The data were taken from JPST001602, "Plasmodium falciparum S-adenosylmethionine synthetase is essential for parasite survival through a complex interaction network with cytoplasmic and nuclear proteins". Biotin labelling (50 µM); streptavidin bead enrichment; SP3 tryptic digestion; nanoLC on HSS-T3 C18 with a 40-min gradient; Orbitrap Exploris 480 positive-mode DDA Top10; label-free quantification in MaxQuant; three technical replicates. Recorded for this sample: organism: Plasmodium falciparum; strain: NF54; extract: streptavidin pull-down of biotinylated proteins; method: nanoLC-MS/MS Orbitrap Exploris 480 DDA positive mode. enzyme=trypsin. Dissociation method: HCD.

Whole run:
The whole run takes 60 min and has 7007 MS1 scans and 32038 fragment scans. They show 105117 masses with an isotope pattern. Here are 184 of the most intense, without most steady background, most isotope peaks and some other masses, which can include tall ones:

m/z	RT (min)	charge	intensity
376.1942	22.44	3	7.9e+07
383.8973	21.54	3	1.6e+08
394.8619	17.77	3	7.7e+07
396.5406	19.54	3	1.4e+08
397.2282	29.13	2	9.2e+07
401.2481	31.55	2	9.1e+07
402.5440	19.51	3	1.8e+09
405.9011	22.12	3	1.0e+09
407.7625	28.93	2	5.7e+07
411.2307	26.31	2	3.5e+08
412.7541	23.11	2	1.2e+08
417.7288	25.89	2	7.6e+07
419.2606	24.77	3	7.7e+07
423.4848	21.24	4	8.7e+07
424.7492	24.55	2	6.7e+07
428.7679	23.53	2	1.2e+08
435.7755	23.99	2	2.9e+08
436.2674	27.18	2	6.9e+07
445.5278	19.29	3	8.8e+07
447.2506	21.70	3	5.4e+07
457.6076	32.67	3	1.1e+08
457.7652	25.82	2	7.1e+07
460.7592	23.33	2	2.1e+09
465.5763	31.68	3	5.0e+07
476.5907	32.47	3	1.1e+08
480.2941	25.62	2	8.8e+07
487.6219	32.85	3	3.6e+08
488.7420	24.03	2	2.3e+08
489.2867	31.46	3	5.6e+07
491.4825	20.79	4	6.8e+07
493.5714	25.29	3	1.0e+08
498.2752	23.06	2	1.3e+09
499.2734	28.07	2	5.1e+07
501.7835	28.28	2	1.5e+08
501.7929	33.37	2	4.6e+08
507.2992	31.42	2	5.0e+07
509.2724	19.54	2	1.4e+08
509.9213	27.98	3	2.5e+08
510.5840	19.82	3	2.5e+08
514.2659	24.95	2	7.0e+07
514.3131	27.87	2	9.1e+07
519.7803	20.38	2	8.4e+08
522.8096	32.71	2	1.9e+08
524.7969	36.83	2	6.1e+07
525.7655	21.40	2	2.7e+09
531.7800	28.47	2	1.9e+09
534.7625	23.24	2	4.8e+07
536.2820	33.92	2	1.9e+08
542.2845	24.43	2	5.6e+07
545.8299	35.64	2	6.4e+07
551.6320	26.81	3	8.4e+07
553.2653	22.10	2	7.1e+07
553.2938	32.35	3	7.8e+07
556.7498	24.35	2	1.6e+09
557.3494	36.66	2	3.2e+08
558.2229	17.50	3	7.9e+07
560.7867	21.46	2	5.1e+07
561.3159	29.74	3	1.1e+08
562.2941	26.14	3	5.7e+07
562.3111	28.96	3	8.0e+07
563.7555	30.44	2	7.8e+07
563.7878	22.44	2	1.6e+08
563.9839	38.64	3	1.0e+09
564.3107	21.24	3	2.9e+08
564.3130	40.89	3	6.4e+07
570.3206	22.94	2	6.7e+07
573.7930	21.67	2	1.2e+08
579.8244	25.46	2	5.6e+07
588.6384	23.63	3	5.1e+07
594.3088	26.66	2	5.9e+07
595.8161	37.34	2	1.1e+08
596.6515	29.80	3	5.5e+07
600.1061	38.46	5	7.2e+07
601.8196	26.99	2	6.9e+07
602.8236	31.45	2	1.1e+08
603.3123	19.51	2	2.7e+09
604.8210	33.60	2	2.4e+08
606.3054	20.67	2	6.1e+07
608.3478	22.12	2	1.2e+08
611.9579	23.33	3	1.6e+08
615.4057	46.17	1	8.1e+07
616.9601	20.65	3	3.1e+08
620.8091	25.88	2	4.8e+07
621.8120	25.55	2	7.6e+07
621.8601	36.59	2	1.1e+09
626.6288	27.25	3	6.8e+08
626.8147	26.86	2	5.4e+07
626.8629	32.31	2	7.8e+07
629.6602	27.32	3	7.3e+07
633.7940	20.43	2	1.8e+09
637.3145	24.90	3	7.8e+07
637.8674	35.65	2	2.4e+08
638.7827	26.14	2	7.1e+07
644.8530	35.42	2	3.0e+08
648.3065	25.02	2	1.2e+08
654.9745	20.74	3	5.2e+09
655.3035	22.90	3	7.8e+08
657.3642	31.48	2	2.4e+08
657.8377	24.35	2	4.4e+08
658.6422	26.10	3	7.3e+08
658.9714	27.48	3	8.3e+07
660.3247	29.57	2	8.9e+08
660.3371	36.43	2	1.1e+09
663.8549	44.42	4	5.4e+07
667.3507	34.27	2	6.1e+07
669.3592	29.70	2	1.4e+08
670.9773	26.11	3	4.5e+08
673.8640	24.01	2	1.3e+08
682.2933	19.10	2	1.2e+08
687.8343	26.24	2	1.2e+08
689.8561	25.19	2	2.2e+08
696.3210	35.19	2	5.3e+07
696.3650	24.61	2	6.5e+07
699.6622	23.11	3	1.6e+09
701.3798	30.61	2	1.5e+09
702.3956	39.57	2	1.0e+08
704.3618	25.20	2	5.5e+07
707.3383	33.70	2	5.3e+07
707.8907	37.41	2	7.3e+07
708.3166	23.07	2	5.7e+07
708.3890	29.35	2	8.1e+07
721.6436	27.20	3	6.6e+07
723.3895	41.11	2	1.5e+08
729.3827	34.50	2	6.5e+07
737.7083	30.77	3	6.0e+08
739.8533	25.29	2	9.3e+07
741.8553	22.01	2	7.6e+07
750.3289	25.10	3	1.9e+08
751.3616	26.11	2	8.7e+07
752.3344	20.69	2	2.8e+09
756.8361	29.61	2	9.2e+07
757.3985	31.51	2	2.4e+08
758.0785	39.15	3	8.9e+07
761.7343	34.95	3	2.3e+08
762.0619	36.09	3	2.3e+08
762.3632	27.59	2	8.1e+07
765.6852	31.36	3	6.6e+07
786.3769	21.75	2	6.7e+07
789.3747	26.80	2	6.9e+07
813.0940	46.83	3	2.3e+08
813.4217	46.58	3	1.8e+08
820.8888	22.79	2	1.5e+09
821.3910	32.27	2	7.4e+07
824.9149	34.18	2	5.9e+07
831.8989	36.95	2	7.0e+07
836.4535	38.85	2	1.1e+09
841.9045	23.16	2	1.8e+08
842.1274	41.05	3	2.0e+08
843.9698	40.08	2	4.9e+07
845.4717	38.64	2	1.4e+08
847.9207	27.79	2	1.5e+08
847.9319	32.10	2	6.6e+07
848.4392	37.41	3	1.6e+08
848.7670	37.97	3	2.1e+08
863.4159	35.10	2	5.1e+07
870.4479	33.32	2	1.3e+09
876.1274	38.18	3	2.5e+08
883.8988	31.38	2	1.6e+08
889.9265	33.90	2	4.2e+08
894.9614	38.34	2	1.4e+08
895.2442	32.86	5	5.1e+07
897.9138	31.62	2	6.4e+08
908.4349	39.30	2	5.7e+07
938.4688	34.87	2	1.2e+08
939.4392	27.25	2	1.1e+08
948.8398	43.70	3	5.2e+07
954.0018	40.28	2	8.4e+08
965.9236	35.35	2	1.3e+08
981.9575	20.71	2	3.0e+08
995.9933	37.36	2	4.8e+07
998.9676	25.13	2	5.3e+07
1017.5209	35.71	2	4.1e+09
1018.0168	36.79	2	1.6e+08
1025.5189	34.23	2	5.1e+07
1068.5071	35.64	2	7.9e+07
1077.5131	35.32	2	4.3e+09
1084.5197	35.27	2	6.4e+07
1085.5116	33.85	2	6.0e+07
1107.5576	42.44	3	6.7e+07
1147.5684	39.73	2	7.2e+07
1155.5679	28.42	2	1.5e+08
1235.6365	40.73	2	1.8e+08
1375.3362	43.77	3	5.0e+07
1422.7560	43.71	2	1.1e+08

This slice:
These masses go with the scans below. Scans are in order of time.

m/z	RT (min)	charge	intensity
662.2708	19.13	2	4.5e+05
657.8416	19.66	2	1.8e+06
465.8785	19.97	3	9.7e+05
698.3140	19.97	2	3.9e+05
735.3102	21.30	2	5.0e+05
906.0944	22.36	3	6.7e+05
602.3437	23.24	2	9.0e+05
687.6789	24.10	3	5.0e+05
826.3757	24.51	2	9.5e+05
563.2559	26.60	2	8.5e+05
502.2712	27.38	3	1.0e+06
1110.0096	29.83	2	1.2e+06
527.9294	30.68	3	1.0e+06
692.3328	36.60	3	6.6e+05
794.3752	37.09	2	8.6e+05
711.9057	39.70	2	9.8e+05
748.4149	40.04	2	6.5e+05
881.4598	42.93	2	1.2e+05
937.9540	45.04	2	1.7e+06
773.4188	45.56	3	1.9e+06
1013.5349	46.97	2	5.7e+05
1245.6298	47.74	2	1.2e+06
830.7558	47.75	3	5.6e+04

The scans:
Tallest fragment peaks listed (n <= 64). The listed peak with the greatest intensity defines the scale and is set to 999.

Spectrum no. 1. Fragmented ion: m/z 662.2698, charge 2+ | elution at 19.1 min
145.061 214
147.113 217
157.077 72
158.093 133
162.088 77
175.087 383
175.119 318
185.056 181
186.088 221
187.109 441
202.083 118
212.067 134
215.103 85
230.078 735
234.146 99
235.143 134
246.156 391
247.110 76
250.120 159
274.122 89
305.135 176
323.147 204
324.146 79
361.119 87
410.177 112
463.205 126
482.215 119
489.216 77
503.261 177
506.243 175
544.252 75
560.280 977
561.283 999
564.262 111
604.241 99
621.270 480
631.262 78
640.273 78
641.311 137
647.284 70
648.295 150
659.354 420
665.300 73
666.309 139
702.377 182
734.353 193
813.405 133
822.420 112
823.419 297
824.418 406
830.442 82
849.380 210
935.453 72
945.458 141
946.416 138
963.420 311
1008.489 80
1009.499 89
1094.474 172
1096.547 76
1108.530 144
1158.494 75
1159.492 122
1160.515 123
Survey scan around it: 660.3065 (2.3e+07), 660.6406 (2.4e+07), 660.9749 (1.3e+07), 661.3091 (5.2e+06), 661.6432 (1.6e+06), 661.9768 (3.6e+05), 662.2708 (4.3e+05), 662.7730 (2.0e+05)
First choice: DNMNDIDNNMK, 99%
Fragment ions: 147.113: y1, 202.083: a2, 212.067: b2-H2O, 230.078: b2, 361.119: b3, 482.215: y8^2+, 489.216: y4-NH3, 506.243: y4, 604.241: y5-NH3, 621.270: y5, 734.353: y6, 849.380: y7, 963.420: y8, 1094.474: y9

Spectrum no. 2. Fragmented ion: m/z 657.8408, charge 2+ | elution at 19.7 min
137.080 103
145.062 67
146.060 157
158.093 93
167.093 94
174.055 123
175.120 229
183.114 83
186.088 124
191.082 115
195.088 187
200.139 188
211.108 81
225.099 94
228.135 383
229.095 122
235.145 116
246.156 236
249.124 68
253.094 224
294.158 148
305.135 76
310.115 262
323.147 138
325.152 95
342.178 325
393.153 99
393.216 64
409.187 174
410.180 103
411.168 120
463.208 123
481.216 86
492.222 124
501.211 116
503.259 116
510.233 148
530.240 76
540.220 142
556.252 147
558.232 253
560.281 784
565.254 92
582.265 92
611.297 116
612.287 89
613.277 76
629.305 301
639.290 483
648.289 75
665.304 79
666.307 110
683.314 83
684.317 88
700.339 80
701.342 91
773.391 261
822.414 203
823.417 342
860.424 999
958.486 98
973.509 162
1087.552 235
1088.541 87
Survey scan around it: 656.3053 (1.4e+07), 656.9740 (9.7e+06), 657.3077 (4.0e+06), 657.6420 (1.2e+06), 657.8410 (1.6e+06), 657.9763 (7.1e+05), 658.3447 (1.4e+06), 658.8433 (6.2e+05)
First choice: INNISGNENALR, 90%
Fragment ions: 158.093: y1-NH3, 175.120: y1, 200.139: a2, 211.108: b2-NH3, 228.135: b2, 325.152: b3-NH3, 342.178: b3, 773.391: y7, 860.424: y8, 973.509: y9, 1087.552: y10

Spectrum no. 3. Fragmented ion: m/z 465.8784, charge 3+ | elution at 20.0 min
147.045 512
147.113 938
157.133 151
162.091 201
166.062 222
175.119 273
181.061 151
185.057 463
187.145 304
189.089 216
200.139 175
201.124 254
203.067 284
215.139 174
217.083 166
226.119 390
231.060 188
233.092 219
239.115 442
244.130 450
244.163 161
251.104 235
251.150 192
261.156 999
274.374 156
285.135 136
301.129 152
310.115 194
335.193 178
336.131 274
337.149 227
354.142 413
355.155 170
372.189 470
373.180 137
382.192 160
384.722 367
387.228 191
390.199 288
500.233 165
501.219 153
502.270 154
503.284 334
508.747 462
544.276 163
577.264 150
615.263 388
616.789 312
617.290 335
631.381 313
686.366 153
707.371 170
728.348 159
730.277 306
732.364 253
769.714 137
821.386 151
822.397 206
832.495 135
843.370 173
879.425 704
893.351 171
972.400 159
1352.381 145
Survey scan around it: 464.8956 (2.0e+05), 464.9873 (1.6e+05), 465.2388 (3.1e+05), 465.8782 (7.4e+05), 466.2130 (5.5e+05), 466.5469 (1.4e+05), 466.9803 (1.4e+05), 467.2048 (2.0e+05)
First choice: YDTHFNDIENK, 99%
Fragment ions: 147.113: y1, 244.130: y2-NH3, 251.104: a2, 261.156: y2, 336.131: internal-DTH-H2O, 354.142: internal-DTH, 372.189: y3-H2O, 373.180: y9^3+, 390.199: y3, 500.233: y8-NH3^2+, 503.284: y4, 508.747: y8^2+, 616.789: y10^2+, 617.290: y10^2+ isotope, 732.364: y6, 879.425: y7, 893.351: b7

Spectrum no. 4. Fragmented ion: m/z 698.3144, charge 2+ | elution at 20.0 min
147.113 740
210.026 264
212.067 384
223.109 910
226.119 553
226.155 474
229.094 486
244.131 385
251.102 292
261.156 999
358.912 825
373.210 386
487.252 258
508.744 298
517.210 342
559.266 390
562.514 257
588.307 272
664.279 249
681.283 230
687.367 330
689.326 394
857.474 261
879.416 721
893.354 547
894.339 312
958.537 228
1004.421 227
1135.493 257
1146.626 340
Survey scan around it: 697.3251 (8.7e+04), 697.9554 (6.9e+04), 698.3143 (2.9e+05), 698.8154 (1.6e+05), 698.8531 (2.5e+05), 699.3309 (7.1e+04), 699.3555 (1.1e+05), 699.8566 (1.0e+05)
The same neutral mass as scan 3, at another charge and at about the same time. The peaks in common include scan 3's b7, y1, y2, y7 and y8^2+.
First choice: YDTHFNDIENK, 99%
Fragment ions: 147.113: y1, 244.131: y2-NH3, 251.102: a2, 261.156: y2, 508.744: y8^2+, 517.210: b4, 559.266: y9^2+, 664.279: b5, 879.416: y7, 893.354: b7

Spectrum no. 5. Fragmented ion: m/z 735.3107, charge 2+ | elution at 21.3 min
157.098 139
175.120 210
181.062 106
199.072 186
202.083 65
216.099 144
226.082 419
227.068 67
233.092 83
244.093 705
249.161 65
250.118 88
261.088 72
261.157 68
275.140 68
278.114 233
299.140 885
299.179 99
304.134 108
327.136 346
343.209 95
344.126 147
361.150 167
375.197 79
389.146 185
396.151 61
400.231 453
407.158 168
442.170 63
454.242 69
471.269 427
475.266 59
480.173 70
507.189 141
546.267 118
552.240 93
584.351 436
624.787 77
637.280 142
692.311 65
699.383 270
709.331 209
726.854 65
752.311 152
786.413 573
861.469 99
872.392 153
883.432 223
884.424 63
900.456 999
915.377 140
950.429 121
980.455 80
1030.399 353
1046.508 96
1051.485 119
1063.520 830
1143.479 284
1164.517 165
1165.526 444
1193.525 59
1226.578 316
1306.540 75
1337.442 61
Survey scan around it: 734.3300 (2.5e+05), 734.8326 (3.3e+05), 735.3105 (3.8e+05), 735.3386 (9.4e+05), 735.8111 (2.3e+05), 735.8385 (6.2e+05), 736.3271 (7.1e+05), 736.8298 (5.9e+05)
First choice: YYIDYDNSSSDK, 99%
Fragment ions: 299.140: a2, 327.136: b2, 507.189: y9-NH3^2+, 637.280: y6, 752.311: y7, 915.377: y8, 1030.399: y9, 1143.479: y10, 1306.540: y11

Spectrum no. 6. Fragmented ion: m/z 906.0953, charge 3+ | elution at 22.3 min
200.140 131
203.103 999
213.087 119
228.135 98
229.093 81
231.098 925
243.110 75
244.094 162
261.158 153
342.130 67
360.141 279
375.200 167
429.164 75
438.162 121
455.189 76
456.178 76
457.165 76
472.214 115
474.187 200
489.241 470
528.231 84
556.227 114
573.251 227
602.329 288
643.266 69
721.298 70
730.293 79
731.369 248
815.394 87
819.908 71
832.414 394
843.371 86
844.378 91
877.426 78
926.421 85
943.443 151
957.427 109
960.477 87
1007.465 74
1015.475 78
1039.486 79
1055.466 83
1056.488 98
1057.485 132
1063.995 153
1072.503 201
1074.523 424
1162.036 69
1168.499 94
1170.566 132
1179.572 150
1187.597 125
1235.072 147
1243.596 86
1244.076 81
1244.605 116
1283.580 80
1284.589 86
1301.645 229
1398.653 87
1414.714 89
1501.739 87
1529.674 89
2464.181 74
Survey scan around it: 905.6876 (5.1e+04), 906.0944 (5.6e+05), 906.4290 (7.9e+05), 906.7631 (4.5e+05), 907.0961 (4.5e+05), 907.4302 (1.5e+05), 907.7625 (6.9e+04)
First choice: TEENVNNYNHSININQTEINNNK, 99%
Fragment ions: 200.140: internal-IN-CO, 203.103: a2, 213.087: b2-H2O, 228.135: internal-IN, 229.093: internal-NN, 231.098: b2, 243.110: internal-NQ, 244.094: internal-EN, 261.158: y2, 342.130: b3-H2O, 360.141: b3, 375.200: y3, 456.178: b4-H2O, 457.165: b4-NH3, 472.214: y4-NH3, 474.187: b4, 489.241: y4, 556.227: b5-NH3, 573.251: b5, 602.329: y5, 643.266: b11-NH3^2+, 731.369: y6, 815.394: y7-NH3, 819.908: y14^2+, 832.414: y7, 943.443: y8-NH3, 960.477: y8, 1015.475: y17^2+, 1056.488: y9-H2O, 1057.485: y9-NH3, 1063.995: y18-NH3^2+, 1072.503: y18^2+, 1074.523: y9, 1170.566: y10-NH3, 1187.597: y10, 1235.072: y21-NH3^2+, 1243.596: y21^2+, 1301.645: y11, 1414.714: y12, 1501.739: y13, 1529.674: b13

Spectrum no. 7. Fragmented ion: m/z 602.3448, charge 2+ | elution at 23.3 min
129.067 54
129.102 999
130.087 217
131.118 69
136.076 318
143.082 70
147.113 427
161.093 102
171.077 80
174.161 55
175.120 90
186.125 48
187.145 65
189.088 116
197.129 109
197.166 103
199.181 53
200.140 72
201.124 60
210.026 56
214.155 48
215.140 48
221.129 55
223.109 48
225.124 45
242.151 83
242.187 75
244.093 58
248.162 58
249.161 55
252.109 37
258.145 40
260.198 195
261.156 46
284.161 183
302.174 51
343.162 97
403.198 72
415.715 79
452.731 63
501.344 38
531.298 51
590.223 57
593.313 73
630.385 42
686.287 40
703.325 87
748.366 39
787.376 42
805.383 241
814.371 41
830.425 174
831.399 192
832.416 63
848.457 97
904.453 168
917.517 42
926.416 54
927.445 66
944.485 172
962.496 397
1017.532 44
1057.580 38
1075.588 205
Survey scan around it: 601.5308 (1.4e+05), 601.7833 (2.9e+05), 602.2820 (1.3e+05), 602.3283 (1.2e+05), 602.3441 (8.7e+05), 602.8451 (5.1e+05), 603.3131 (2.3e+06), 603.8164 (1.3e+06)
First choice: KINSMEQIIK, 99%
Fragment ions: 129.102: y1-H2O, 130.087: y1-NH3, 147.113: y1, 242.187: b2, 260.198: y2, 501.344: y4, 630.385: y5, 814.371: b7-NH3, 831.399: b7, 848.457: y7, 944.485: b8, 962.496: y8, 1057.580: b9, 1075.588: y9
Probable co-eluting peptide: STLVGHDTFTK (2+), giving 189.088: b2, 248.162: y2, 302.174: b3, 748.366: y6, 805.383: y7, 904.453: y8

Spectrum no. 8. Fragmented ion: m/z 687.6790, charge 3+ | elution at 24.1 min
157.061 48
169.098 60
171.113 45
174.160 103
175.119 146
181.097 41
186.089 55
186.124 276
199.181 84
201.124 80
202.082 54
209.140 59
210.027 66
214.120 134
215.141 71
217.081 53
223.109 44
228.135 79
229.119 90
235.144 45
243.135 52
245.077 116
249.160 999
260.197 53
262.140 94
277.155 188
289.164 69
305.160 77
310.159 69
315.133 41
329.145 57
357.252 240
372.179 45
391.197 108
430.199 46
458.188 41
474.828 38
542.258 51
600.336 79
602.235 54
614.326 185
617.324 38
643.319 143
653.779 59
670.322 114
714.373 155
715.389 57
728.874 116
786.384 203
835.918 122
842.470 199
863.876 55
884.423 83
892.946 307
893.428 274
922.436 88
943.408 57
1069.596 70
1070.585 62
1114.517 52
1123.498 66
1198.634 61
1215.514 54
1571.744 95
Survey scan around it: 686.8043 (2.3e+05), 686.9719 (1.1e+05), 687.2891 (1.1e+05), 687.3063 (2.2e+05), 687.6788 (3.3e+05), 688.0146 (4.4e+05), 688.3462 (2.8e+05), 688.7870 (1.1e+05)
First choice: YINVDEEENIKNNEPLK, 99%
Fragment ions: 186.124: internal-NV-CO, 214.120: internal-NV, 217.081: internal-DE-CO, 228.135: internal-IN, 245.077: internal-DE, 249.160: a2, 260.197: y2, 277.155: b2, 329.145: internal-NVD, 357.252: y3, 391.197: b3, 458.188: internal-NVDE, 600.336: y5, 714.373: y6, 728.874: y12^2+, 786.384: y13^2+, 835.918: y14^2+, 842.470: y7, 884.423: y15-NH3^2+, 892.946: y15^2+, 1069.596: y9, 1198.634: y10, 1571.744: y13

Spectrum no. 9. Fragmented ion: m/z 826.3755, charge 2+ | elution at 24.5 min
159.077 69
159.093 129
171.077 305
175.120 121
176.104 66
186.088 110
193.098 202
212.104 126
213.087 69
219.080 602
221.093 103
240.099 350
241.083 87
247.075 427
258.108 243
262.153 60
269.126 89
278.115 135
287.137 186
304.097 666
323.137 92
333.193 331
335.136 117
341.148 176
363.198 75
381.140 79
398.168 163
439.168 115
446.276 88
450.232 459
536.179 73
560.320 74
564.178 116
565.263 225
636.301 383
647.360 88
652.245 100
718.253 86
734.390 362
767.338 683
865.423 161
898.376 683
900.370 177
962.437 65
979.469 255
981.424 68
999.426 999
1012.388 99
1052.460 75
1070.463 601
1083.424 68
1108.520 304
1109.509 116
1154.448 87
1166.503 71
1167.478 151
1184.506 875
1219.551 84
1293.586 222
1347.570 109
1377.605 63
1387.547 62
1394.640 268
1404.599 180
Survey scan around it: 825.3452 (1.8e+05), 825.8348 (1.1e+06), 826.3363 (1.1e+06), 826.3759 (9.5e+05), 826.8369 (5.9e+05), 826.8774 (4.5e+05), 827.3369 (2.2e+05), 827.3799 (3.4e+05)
First choice: EQTGQENMSSNLWK, 99%
Fragment ions: 159.093: imm(W), 240.099: b2-H2O, 241.083: b2-NH3, 258.108: b2, 269.126: internal-QTG-H2O, 287.137: internal-QTG, 333.193: y2, 341.148: b3-H2O, 398.168: b4-H2O, 446.276: y3, 560.320: y4, 647.360: y5, 734.390: y6, 865.423: y7, 962.437: y8-NH3, 979.469: y8, 1108.520: y9, 1219.551: y10-NH3, 1293.586: y11, 1377.605: y12-NH3, 1394.640: y12
Probable co-eluting peptide: DMGYNATMMADSTSR (2+), giving 175.120: y1, 247.075: b2, 262.153: y2, 304.097: b3, 363.198: y3, 450.232: y4, 652.245: b6, 767.338: y7, 898.376: y8, 999.426: y9, 1070.463: y10, 1184.506: y11, 1347.570: y12, 1404.599: y13

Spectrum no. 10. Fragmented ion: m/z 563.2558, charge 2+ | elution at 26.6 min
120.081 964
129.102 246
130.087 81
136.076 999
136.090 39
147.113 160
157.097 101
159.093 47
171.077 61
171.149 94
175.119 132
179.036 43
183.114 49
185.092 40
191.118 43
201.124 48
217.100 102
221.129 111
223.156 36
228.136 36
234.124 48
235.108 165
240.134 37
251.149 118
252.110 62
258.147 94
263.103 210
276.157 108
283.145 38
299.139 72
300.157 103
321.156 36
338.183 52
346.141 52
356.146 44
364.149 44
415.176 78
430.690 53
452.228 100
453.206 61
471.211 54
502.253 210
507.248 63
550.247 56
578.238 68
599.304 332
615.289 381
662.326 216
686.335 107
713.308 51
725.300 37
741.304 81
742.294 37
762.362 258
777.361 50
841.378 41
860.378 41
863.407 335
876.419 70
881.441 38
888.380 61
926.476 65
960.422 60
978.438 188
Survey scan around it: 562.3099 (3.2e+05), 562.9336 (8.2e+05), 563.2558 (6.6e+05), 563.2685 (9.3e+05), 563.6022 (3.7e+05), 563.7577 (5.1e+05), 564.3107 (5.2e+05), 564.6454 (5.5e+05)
First choice: FDTFYNYR, 99%
Fragment ions: 120.081: imm(F), 136.076: imm(Y), 175.119: y1, 235.108: a2, 263.103: b2, 321.156: y2-NH3, 338.183: y2, 346.141: b3-H2O, 364.149: b3, 452.228: y3, 615.289: y4, 762.362: y5, 863.407: y6, 960.422: y7-H2O, 978.438: y7
Probable co-eluting peptide: YYNHYFLSPPEEK (3+), giving 147.113: y1, 276.157: y2, 502.253: y4, 578.238: b4, 599.304: y5, 686.335: y6, 741.304: b5

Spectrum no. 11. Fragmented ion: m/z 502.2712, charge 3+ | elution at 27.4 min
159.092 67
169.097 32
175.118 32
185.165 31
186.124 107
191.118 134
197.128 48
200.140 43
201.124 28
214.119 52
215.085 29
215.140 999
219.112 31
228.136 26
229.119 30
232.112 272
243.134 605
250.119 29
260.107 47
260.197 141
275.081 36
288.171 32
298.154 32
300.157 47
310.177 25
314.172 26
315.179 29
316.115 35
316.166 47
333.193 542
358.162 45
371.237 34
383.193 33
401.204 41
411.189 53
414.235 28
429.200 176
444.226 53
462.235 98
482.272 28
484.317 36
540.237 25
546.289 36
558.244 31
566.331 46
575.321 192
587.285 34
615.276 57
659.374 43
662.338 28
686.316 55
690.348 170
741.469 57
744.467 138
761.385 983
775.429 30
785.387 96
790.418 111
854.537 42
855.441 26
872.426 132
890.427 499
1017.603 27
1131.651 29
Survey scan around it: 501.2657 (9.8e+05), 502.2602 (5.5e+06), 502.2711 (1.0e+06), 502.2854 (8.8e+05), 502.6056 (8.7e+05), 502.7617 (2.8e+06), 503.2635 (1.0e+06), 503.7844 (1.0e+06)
First choice: NC(+57.02)VNYIIRPDLK, 90%
Fragment ions: 260.197: y2, 275.081: b2, 371.237: y6^2+, 566.331: y9^2+, 741.469: y6, 854.537: y7, 1017.603: y8, 1131.651: y9
Probable co-eluting peptide: LEADLEWK (2+), giving 243.134: b2, 314.172: b3, 333.193: y2, 429.200: b4, 462.235: y3, 575.321: y4, 690.348: y5, 761.385: y6, 890.427: y7

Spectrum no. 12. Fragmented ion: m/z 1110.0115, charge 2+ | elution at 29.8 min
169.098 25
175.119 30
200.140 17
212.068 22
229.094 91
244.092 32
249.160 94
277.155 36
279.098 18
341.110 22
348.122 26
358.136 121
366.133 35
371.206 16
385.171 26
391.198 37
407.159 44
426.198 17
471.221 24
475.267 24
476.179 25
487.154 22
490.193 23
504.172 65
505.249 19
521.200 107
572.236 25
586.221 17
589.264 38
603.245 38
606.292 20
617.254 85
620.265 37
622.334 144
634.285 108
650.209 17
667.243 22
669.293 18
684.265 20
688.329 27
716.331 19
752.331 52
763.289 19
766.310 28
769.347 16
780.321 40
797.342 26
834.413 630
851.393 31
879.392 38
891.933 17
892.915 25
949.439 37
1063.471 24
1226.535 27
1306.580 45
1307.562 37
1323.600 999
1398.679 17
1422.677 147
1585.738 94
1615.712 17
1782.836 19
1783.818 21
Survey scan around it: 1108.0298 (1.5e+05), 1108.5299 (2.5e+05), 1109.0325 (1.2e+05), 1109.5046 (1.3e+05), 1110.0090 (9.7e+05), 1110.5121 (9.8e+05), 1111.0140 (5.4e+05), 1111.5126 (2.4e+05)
First choice: YINNEYVPYNDPDFSNVR, 99%
Fragment ions: 175.119: y1, 229.094: internal-NN, 244.092: internal-NE, 249.160: a2, 277.155: b2, 358.136: internal-NNE, 371.206: y3-NH3, 391.198: b3, 407.159: internal-NEY, 471.221: internal-INNE, 475.267: y4, 490.193: internal-PYND, 505.249: b4, 521.200: internal-NNEY, 606.292: a5, 617.254: b5-NH3, 622.334: y5, 634.285: b5, 780.321: b6-NH3, 797.342: b6, 834.413: y7, 879.392: b7-NH3, 949.439: y8, 1063.471: y9, 1226.535: y10, 1306.580: y11-NH3, 1323.600: y11, 1422.677: y12, 1585.738: y13

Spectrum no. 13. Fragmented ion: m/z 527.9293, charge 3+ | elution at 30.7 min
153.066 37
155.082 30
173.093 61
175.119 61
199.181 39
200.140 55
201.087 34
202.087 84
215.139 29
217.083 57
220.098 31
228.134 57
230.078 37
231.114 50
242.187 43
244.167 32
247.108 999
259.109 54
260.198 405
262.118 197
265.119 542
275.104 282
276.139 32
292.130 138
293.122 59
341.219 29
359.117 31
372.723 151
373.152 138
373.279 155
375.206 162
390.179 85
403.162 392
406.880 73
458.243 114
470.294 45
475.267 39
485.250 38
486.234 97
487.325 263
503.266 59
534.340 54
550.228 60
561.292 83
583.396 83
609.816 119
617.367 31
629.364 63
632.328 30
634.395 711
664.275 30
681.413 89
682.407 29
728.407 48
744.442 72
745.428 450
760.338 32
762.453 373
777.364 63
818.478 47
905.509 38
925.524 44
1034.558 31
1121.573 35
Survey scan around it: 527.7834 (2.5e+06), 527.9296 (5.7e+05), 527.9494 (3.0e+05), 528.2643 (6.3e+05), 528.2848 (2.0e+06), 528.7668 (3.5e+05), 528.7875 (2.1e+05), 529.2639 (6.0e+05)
First choice: EAYPSESHFFVLR, 90%
Fragment ions: 173.093: a2, 175.119: y1, 201.087: b2, 406.880: y10^3+, 534.340: y4, 561.292: y9^2+, 609.816: y10^2+, 681.413: y5, 818.478: y6, 905.509: y7, 1034.558: y8, 1121.573: y9
Probable co-eluting peptide: EYQFNILK (2+), giving 260.198: y2, 373.279: y3, 487.325: y4, 634.395: y5, 762.453: y6

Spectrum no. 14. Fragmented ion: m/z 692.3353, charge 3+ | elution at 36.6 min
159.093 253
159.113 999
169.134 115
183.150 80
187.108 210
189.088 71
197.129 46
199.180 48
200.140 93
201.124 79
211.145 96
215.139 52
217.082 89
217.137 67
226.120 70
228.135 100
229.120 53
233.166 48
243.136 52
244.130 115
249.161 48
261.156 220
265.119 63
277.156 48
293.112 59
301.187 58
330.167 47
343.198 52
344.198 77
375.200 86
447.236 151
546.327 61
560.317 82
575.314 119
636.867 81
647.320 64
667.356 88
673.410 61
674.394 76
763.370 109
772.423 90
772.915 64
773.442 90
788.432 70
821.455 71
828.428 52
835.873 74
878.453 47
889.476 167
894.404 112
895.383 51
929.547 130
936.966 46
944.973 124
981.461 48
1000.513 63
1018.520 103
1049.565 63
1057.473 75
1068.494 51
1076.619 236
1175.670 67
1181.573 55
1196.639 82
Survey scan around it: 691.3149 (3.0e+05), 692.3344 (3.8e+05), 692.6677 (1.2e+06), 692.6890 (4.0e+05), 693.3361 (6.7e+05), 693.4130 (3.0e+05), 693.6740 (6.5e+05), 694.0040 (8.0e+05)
First choice: DKVFDSAMYETDLLWNK, 99%
Fragment ions: 159.093: imm(W), 226.120: b2-H2O, 244.130: b2, 261.156: y2, 330.167: internal-TDL, 343.198: b3, 447.236: y3, 560.317: y4, 673.410: y5, 763.370: b7, 788.432: y6, 889.476: y7, 894.404: b8, 1000.513: y8-H2O, 1018.520: y8, 1057.473: b9, 1181.573: y9

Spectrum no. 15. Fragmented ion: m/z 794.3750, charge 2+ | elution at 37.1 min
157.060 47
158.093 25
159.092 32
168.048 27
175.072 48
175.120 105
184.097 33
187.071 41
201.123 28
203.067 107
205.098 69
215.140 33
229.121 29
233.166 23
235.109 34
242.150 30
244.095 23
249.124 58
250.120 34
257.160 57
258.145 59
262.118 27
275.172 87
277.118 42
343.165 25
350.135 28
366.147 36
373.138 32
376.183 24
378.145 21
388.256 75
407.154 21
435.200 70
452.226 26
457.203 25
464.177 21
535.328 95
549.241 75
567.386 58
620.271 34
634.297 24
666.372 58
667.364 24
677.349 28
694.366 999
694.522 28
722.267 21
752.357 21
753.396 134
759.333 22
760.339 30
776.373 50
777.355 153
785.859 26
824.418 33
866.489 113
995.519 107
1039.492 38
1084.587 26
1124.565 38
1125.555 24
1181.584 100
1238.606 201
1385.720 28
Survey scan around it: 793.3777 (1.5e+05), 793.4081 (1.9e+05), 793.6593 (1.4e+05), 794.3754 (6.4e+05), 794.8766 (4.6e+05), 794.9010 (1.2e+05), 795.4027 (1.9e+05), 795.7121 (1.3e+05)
First choice: SDFGGEELSMFLQK, 99%
Fragment ions: 175.072: a2, 203.067: b2, 244.095: internal-GGE, 257.160: y2-H2O, 258.145: y2-NH3, 262.118: internal-FGG, 275.172: y2, 350.135: b3, 366.147: internal-SMF, 373.138: internal-GGEE, 388.256: y3, 407.154: b4, 464.177: b5, 535.328: y4, 666.372: y5, 722.267: b7, 753.396: y6, 785.859: precursor-NH3^2+, 866.489: y7, 995.519: y8, 1124.565: y9, 1181.584: y10, 1238.606: y11

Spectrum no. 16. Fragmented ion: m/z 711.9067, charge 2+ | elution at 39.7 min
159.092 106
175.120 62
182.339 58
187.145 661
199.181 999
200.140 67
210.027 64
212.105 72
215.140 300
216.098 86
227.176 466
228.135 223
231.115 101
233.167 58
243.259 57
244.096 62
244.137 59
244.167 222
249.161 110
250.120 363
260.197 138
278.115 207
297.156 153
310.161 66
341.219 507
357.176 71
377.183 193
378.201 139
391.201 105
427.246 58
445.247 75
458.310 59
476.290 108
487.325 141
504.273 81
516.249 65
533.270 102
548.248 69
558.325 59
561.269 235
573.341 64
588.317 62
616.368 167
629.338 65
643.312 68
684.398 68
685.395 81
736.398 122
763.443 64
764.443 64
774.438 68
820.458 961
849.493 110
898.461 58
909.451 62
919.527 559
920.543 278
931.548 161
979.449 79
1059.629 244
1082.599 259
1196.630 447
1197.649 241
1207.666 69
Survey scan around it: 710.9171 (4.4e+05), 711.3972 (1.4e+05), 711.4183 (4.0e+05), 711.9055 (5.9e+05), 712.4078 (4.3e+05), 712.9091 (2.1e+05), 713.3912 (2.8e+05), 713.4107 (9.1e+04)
First choice: LLNYVGFENLIK, 99%
Fragment ions: 199.181: a2, 200.140: internal-LN-CO, 227.176: b2, 228.135: internal-LN, 250.120: internal-NY-CO, 260.197: y2, 278.115: internal-NY, 341.219: b3, 357.176: internal-ENL, 377.183: internal-NYV, 391.201: internal-LNY, 487.325: y4, 616.368: y5, 763.443: y6, 820.458: y7, 919.527: y8, 1082.599: y9, 1196.630: y10

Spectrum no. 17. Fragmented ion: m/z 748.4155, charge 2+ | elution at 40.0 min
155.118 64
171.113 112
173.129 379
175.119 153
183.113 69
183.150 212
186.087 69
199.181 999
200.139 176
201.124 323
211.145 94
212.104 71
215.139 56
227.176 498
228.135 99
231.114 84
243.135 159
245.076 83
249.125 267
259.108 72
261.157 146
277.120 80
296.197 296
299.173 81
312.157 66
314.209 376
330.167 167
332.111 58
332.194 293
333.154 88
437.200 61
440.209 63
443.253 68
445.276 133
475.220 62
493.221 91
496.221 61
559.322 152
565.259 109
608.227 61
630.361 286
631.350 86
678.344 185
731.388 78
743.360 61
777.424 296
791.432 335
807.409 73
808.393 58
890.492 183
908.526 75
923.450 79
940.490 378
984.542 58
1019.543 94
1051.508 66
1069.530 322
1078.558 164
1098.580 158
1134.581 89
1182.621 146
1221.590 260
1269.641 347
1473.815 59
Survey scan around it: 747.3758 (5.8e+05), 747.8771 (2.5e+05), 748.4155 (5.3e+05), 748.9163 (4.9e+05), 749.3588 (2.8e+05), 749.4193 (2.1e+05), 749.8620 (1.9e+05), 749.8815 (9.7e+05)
First choice: LLSLEYFANIANK, 99%
Fragment ions: 173.129: internal-LS-CO, 183.113: internal-LS-H2O, 186.087: internal-AN, 199.181: a2, 200.139: internal-NI-CO, 201.124: internal-LS, 215.139: internal-LE-CO, 227.176: b2, 228.135: internal-NI, 243.135: internal-LE, 261.157: y2, 296.197: b3-H2O, 299.173: internal-ANI, 312.157: internal-SLE-H2O, 314.209: b3, 330.167: internal-SLE, 332.194: y3, 333.154: internal-FAN, 443.253: internal-LSLE, 445.276: y4, 496.221: internal-YFAN, 559.322: y5, 630.361: y6, 777.424: y7, 940.490: y8, 1069.530: y9, 1182.621: y10, 1269.641: y11
Probable co-eluting peptide: EFSDEVLLQMMR (2+), giving 175.119: y1, 277.120: b2, 437.200: y3, 565.259: y4, 678.344: y5, 791.432: y6, 890.492: y7, 1019.543: y8

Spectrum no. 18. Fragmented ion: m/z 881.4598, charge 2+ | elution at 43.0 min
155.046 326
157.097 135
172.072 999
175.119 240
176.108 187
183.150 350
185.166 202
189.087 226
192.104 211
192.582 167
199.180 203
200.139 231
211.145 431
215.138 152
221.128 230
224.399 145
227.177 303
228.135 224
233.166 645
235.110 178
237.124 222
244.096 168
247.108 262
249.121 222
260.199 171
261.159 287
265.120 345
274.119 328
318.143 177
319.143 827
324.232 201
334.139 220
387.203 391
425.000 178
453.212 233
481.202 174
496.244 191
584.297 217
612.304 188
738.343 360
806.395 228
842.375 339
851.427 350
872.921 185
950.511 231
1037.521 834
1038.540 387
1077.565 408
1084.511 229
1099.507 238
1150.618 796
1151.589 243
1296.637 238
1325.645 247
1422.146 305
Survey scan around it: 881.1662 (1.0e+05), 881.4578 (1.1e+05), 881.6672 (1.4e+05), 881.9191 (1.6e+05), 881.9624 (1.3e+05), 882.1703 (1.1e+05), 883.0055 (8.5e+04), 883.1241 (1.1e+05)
First choice: YTSFIISVLNQYADK, 99%
Fragment ions: 237.124: a2, 247.108: b2-H2O, 265.120: b2, 334.139: b3-H2O, 481.202: b4-H2O, 496.244: y4, 612.304: b5, 738.343: y6, 851.427: y7, 950.511: y8, 1037.521: y9, 1150.618: y10

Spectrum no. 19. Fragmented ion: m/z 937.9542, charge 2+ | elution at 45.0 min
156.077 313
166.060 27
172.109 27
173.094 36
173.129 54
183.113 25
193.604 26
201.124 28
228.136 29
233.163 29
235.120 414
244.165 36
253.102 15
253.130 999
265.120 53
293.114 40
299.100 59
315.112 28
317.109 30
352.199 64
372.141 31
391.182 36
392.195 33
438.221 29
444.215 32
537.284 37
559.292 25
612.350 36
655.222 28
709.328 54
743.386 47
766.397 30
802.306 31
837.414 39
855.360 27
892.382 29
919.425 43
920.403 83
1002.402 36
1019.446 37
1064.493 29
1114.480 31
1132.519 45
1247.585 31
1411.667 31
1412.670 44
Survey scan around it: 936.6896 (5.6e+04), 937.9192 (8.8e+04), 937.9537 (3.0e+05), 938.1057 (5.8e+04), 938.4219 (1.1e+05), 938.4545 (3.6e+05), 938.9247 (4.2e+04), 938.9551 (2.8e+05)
First choice: VTGPC(+57.02)NENFIMFLVPH, 90%
Fragment ions: 156.077: y1, 173.129: a2, 183.113: b2-H2O, 201.124: b2, 235.120: y2-H2O, 253.130: y2, 315.112: internal-GPC(+57.02), 352.199: y3, 559.292: y9^2+, 612.350: y5, 743.386: y6, 1002.402: b9-NH3, 1132.519: b10

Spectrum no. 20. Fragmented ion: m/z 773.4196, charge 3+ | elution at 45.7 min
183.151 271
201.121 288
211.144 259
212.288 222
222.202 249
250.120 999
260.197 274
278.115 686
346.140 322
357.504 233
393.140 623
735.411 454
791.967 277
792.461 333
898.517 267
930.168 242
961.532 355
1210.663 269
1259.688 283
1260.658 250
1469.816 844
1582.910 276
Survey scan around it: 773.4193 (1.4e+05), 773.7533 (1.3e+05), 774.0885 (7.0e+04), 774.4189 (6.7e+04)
First choice: NYDMVILPINALSELKEDIK, 90%
Fragment ions: 183.151: internal-LP-CO, 211.144: internal-LP, 250.120: a2, 260.197: y2, 278.115: b2, 393.140: b3, 735.411: y13^2+, 791.967: y14^2+, 961.532: y8, 1259.688: y11, 1469.816: y13, 1582.910: y14

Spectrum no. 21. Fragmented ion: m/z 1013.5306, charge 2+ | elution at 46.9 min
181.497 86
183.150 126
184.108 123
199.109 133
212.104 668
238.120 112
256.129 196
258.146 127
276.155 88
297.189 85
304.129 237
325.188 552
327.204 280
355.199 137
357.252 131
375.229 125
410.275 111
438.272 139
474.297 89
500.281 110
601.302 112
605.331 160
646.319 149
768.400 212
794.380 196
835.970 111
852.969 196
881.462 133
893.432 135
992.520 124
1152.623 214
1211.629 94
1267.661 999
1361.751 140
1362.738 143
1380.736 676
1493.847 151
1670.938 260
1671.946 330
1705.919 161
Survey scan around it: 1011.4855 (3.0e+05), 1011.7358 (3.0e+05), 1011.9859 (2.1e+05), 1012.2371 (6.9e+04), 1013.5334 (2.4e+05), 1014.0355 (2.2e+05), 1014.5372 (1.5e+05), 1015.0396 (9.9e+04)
First choice: SSFPNLLN(+0.98)GTLLYMVVEK, 99%
Fragment ions: 184.108: internal-PN-CO, 212.104: internal-PN, 258.146: y2-H2O, 276.155: y2, 304.129: b3-H2O, 325.188: internal-PNL, 375.229: y3, 438.272: internal-PNLL, 474.297: y4, 605.331: y5, 646.319: b6, 768.400: y6, 852.969: y15^2+, 1152.623: y10, 1267.661: y11, 1362.738: y12-H2O, 1380.736: y12, 1493.847: y13

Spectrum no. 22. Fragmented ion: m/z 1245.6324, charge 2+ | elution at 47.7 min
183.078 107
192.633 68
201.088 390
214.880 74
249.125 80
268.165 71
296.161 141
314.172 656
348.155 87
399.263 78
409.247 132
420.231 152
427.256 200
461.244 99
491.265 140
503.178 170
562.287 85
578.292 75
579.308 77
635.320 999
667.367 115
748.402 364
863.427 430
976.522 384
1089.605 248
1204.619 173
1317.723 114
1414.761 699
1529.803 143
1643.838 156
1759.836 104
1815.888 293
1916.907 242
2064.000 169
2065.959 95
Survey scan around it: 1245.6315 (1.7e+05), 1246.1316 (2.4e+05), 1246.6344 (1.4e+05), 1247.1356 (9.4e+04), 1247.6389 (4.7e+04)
First choice: EALLFTGDNDPLDILDIGSAC(+57.02)LK, 99%
Fragment ions: 183.078: b2-H2O, 201.088: b2, 249.125: internal-FT, 296.161: b3-H2O, 314.172: b3, 399.263: a4, 409.247: b4-H2O, 420.231: y3, 427.256: b4, 491.265: y4, 578.292: y5, 635.320: y6, 667.367: internal-PLDILD, 748.402: y7, 863.427: y8, 976.522: y9, 1089.605: y10, 1204.619: y11, 1317.723: y12, 1414.761: y13, 1529.803: y14, 1643.838: y15, 1815.888: y17, 1916.907: y18, 2064.000: y19

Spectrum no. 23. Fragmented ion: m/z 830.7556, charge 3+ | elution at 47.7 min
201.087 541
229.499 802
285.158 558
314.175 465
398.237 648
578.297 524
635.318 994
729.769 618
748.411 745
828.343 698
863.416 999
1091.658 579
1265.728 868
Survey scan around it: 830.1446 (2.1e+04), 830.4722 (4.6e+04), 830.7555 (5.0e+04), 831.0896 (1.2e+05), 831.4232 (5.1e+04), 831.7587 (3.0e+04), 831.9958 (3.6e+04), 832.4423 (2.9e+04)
Same neutral mass as scan 22, in a different charge state and at about the same time. Shared peaks include scan 22's b2, b3, y5, y6, y7 and y8.
First choice: EALLFTGDNDPLDILDIGSAC(+57.02)LK, 90%
Fragment ions: 201.087: b2, 314.175: b3, 578.297: y5, 635.318: y6, 748.411: y7, 863.416: y8

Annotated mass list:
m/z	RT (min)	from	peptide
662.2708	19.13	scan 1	DNMNDIDNNMK
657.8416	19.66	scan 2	INNISGNENALR
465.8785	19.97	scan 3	YDTHFNDIENK
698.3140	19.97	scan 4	YDTHFNDIENK
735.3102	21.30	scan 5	YYIDYDNSSSDK
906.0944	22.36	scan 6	TEENVNNYNHSININQTEINNNK
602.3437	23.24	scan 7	KINSMEQIIK
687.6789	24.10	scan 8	YINVDEEENIKNNEPLK
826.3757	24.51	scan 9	EQTGQENMSSNLWK
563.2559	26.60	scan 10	FDTFYNYR
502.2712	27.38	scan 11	NC(+57.02)VNYIIRPDLK
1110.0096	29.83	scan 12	YINNEYVPYNDPDFSNVR
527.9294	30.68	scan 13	EAYPSESHFFVLR
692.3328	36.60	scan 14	DKVFDSAMYETDLLWNK
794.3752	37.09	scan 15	SDFGGEELSMFLQK
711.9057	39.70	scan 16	LLNYVGFENLIK
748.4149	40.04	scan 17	LLSLEYFANIANK
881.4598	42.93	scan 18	YTSFIISVLNQYADK
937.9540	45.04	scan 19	VTGPC(+57.02)NENFIMFLVPH
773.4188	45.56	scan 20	NYDMVILPINALSELKEDIK
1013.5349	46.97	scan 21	SSFPNLLN(+0.98)GTLLYMVVEK
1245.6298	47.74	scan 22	EALLFTGDNDPLDILDIGSAC(+57.02)LK
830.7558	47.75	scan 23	EALLFTGDNDPLDILDIGSAC(+57.02)LK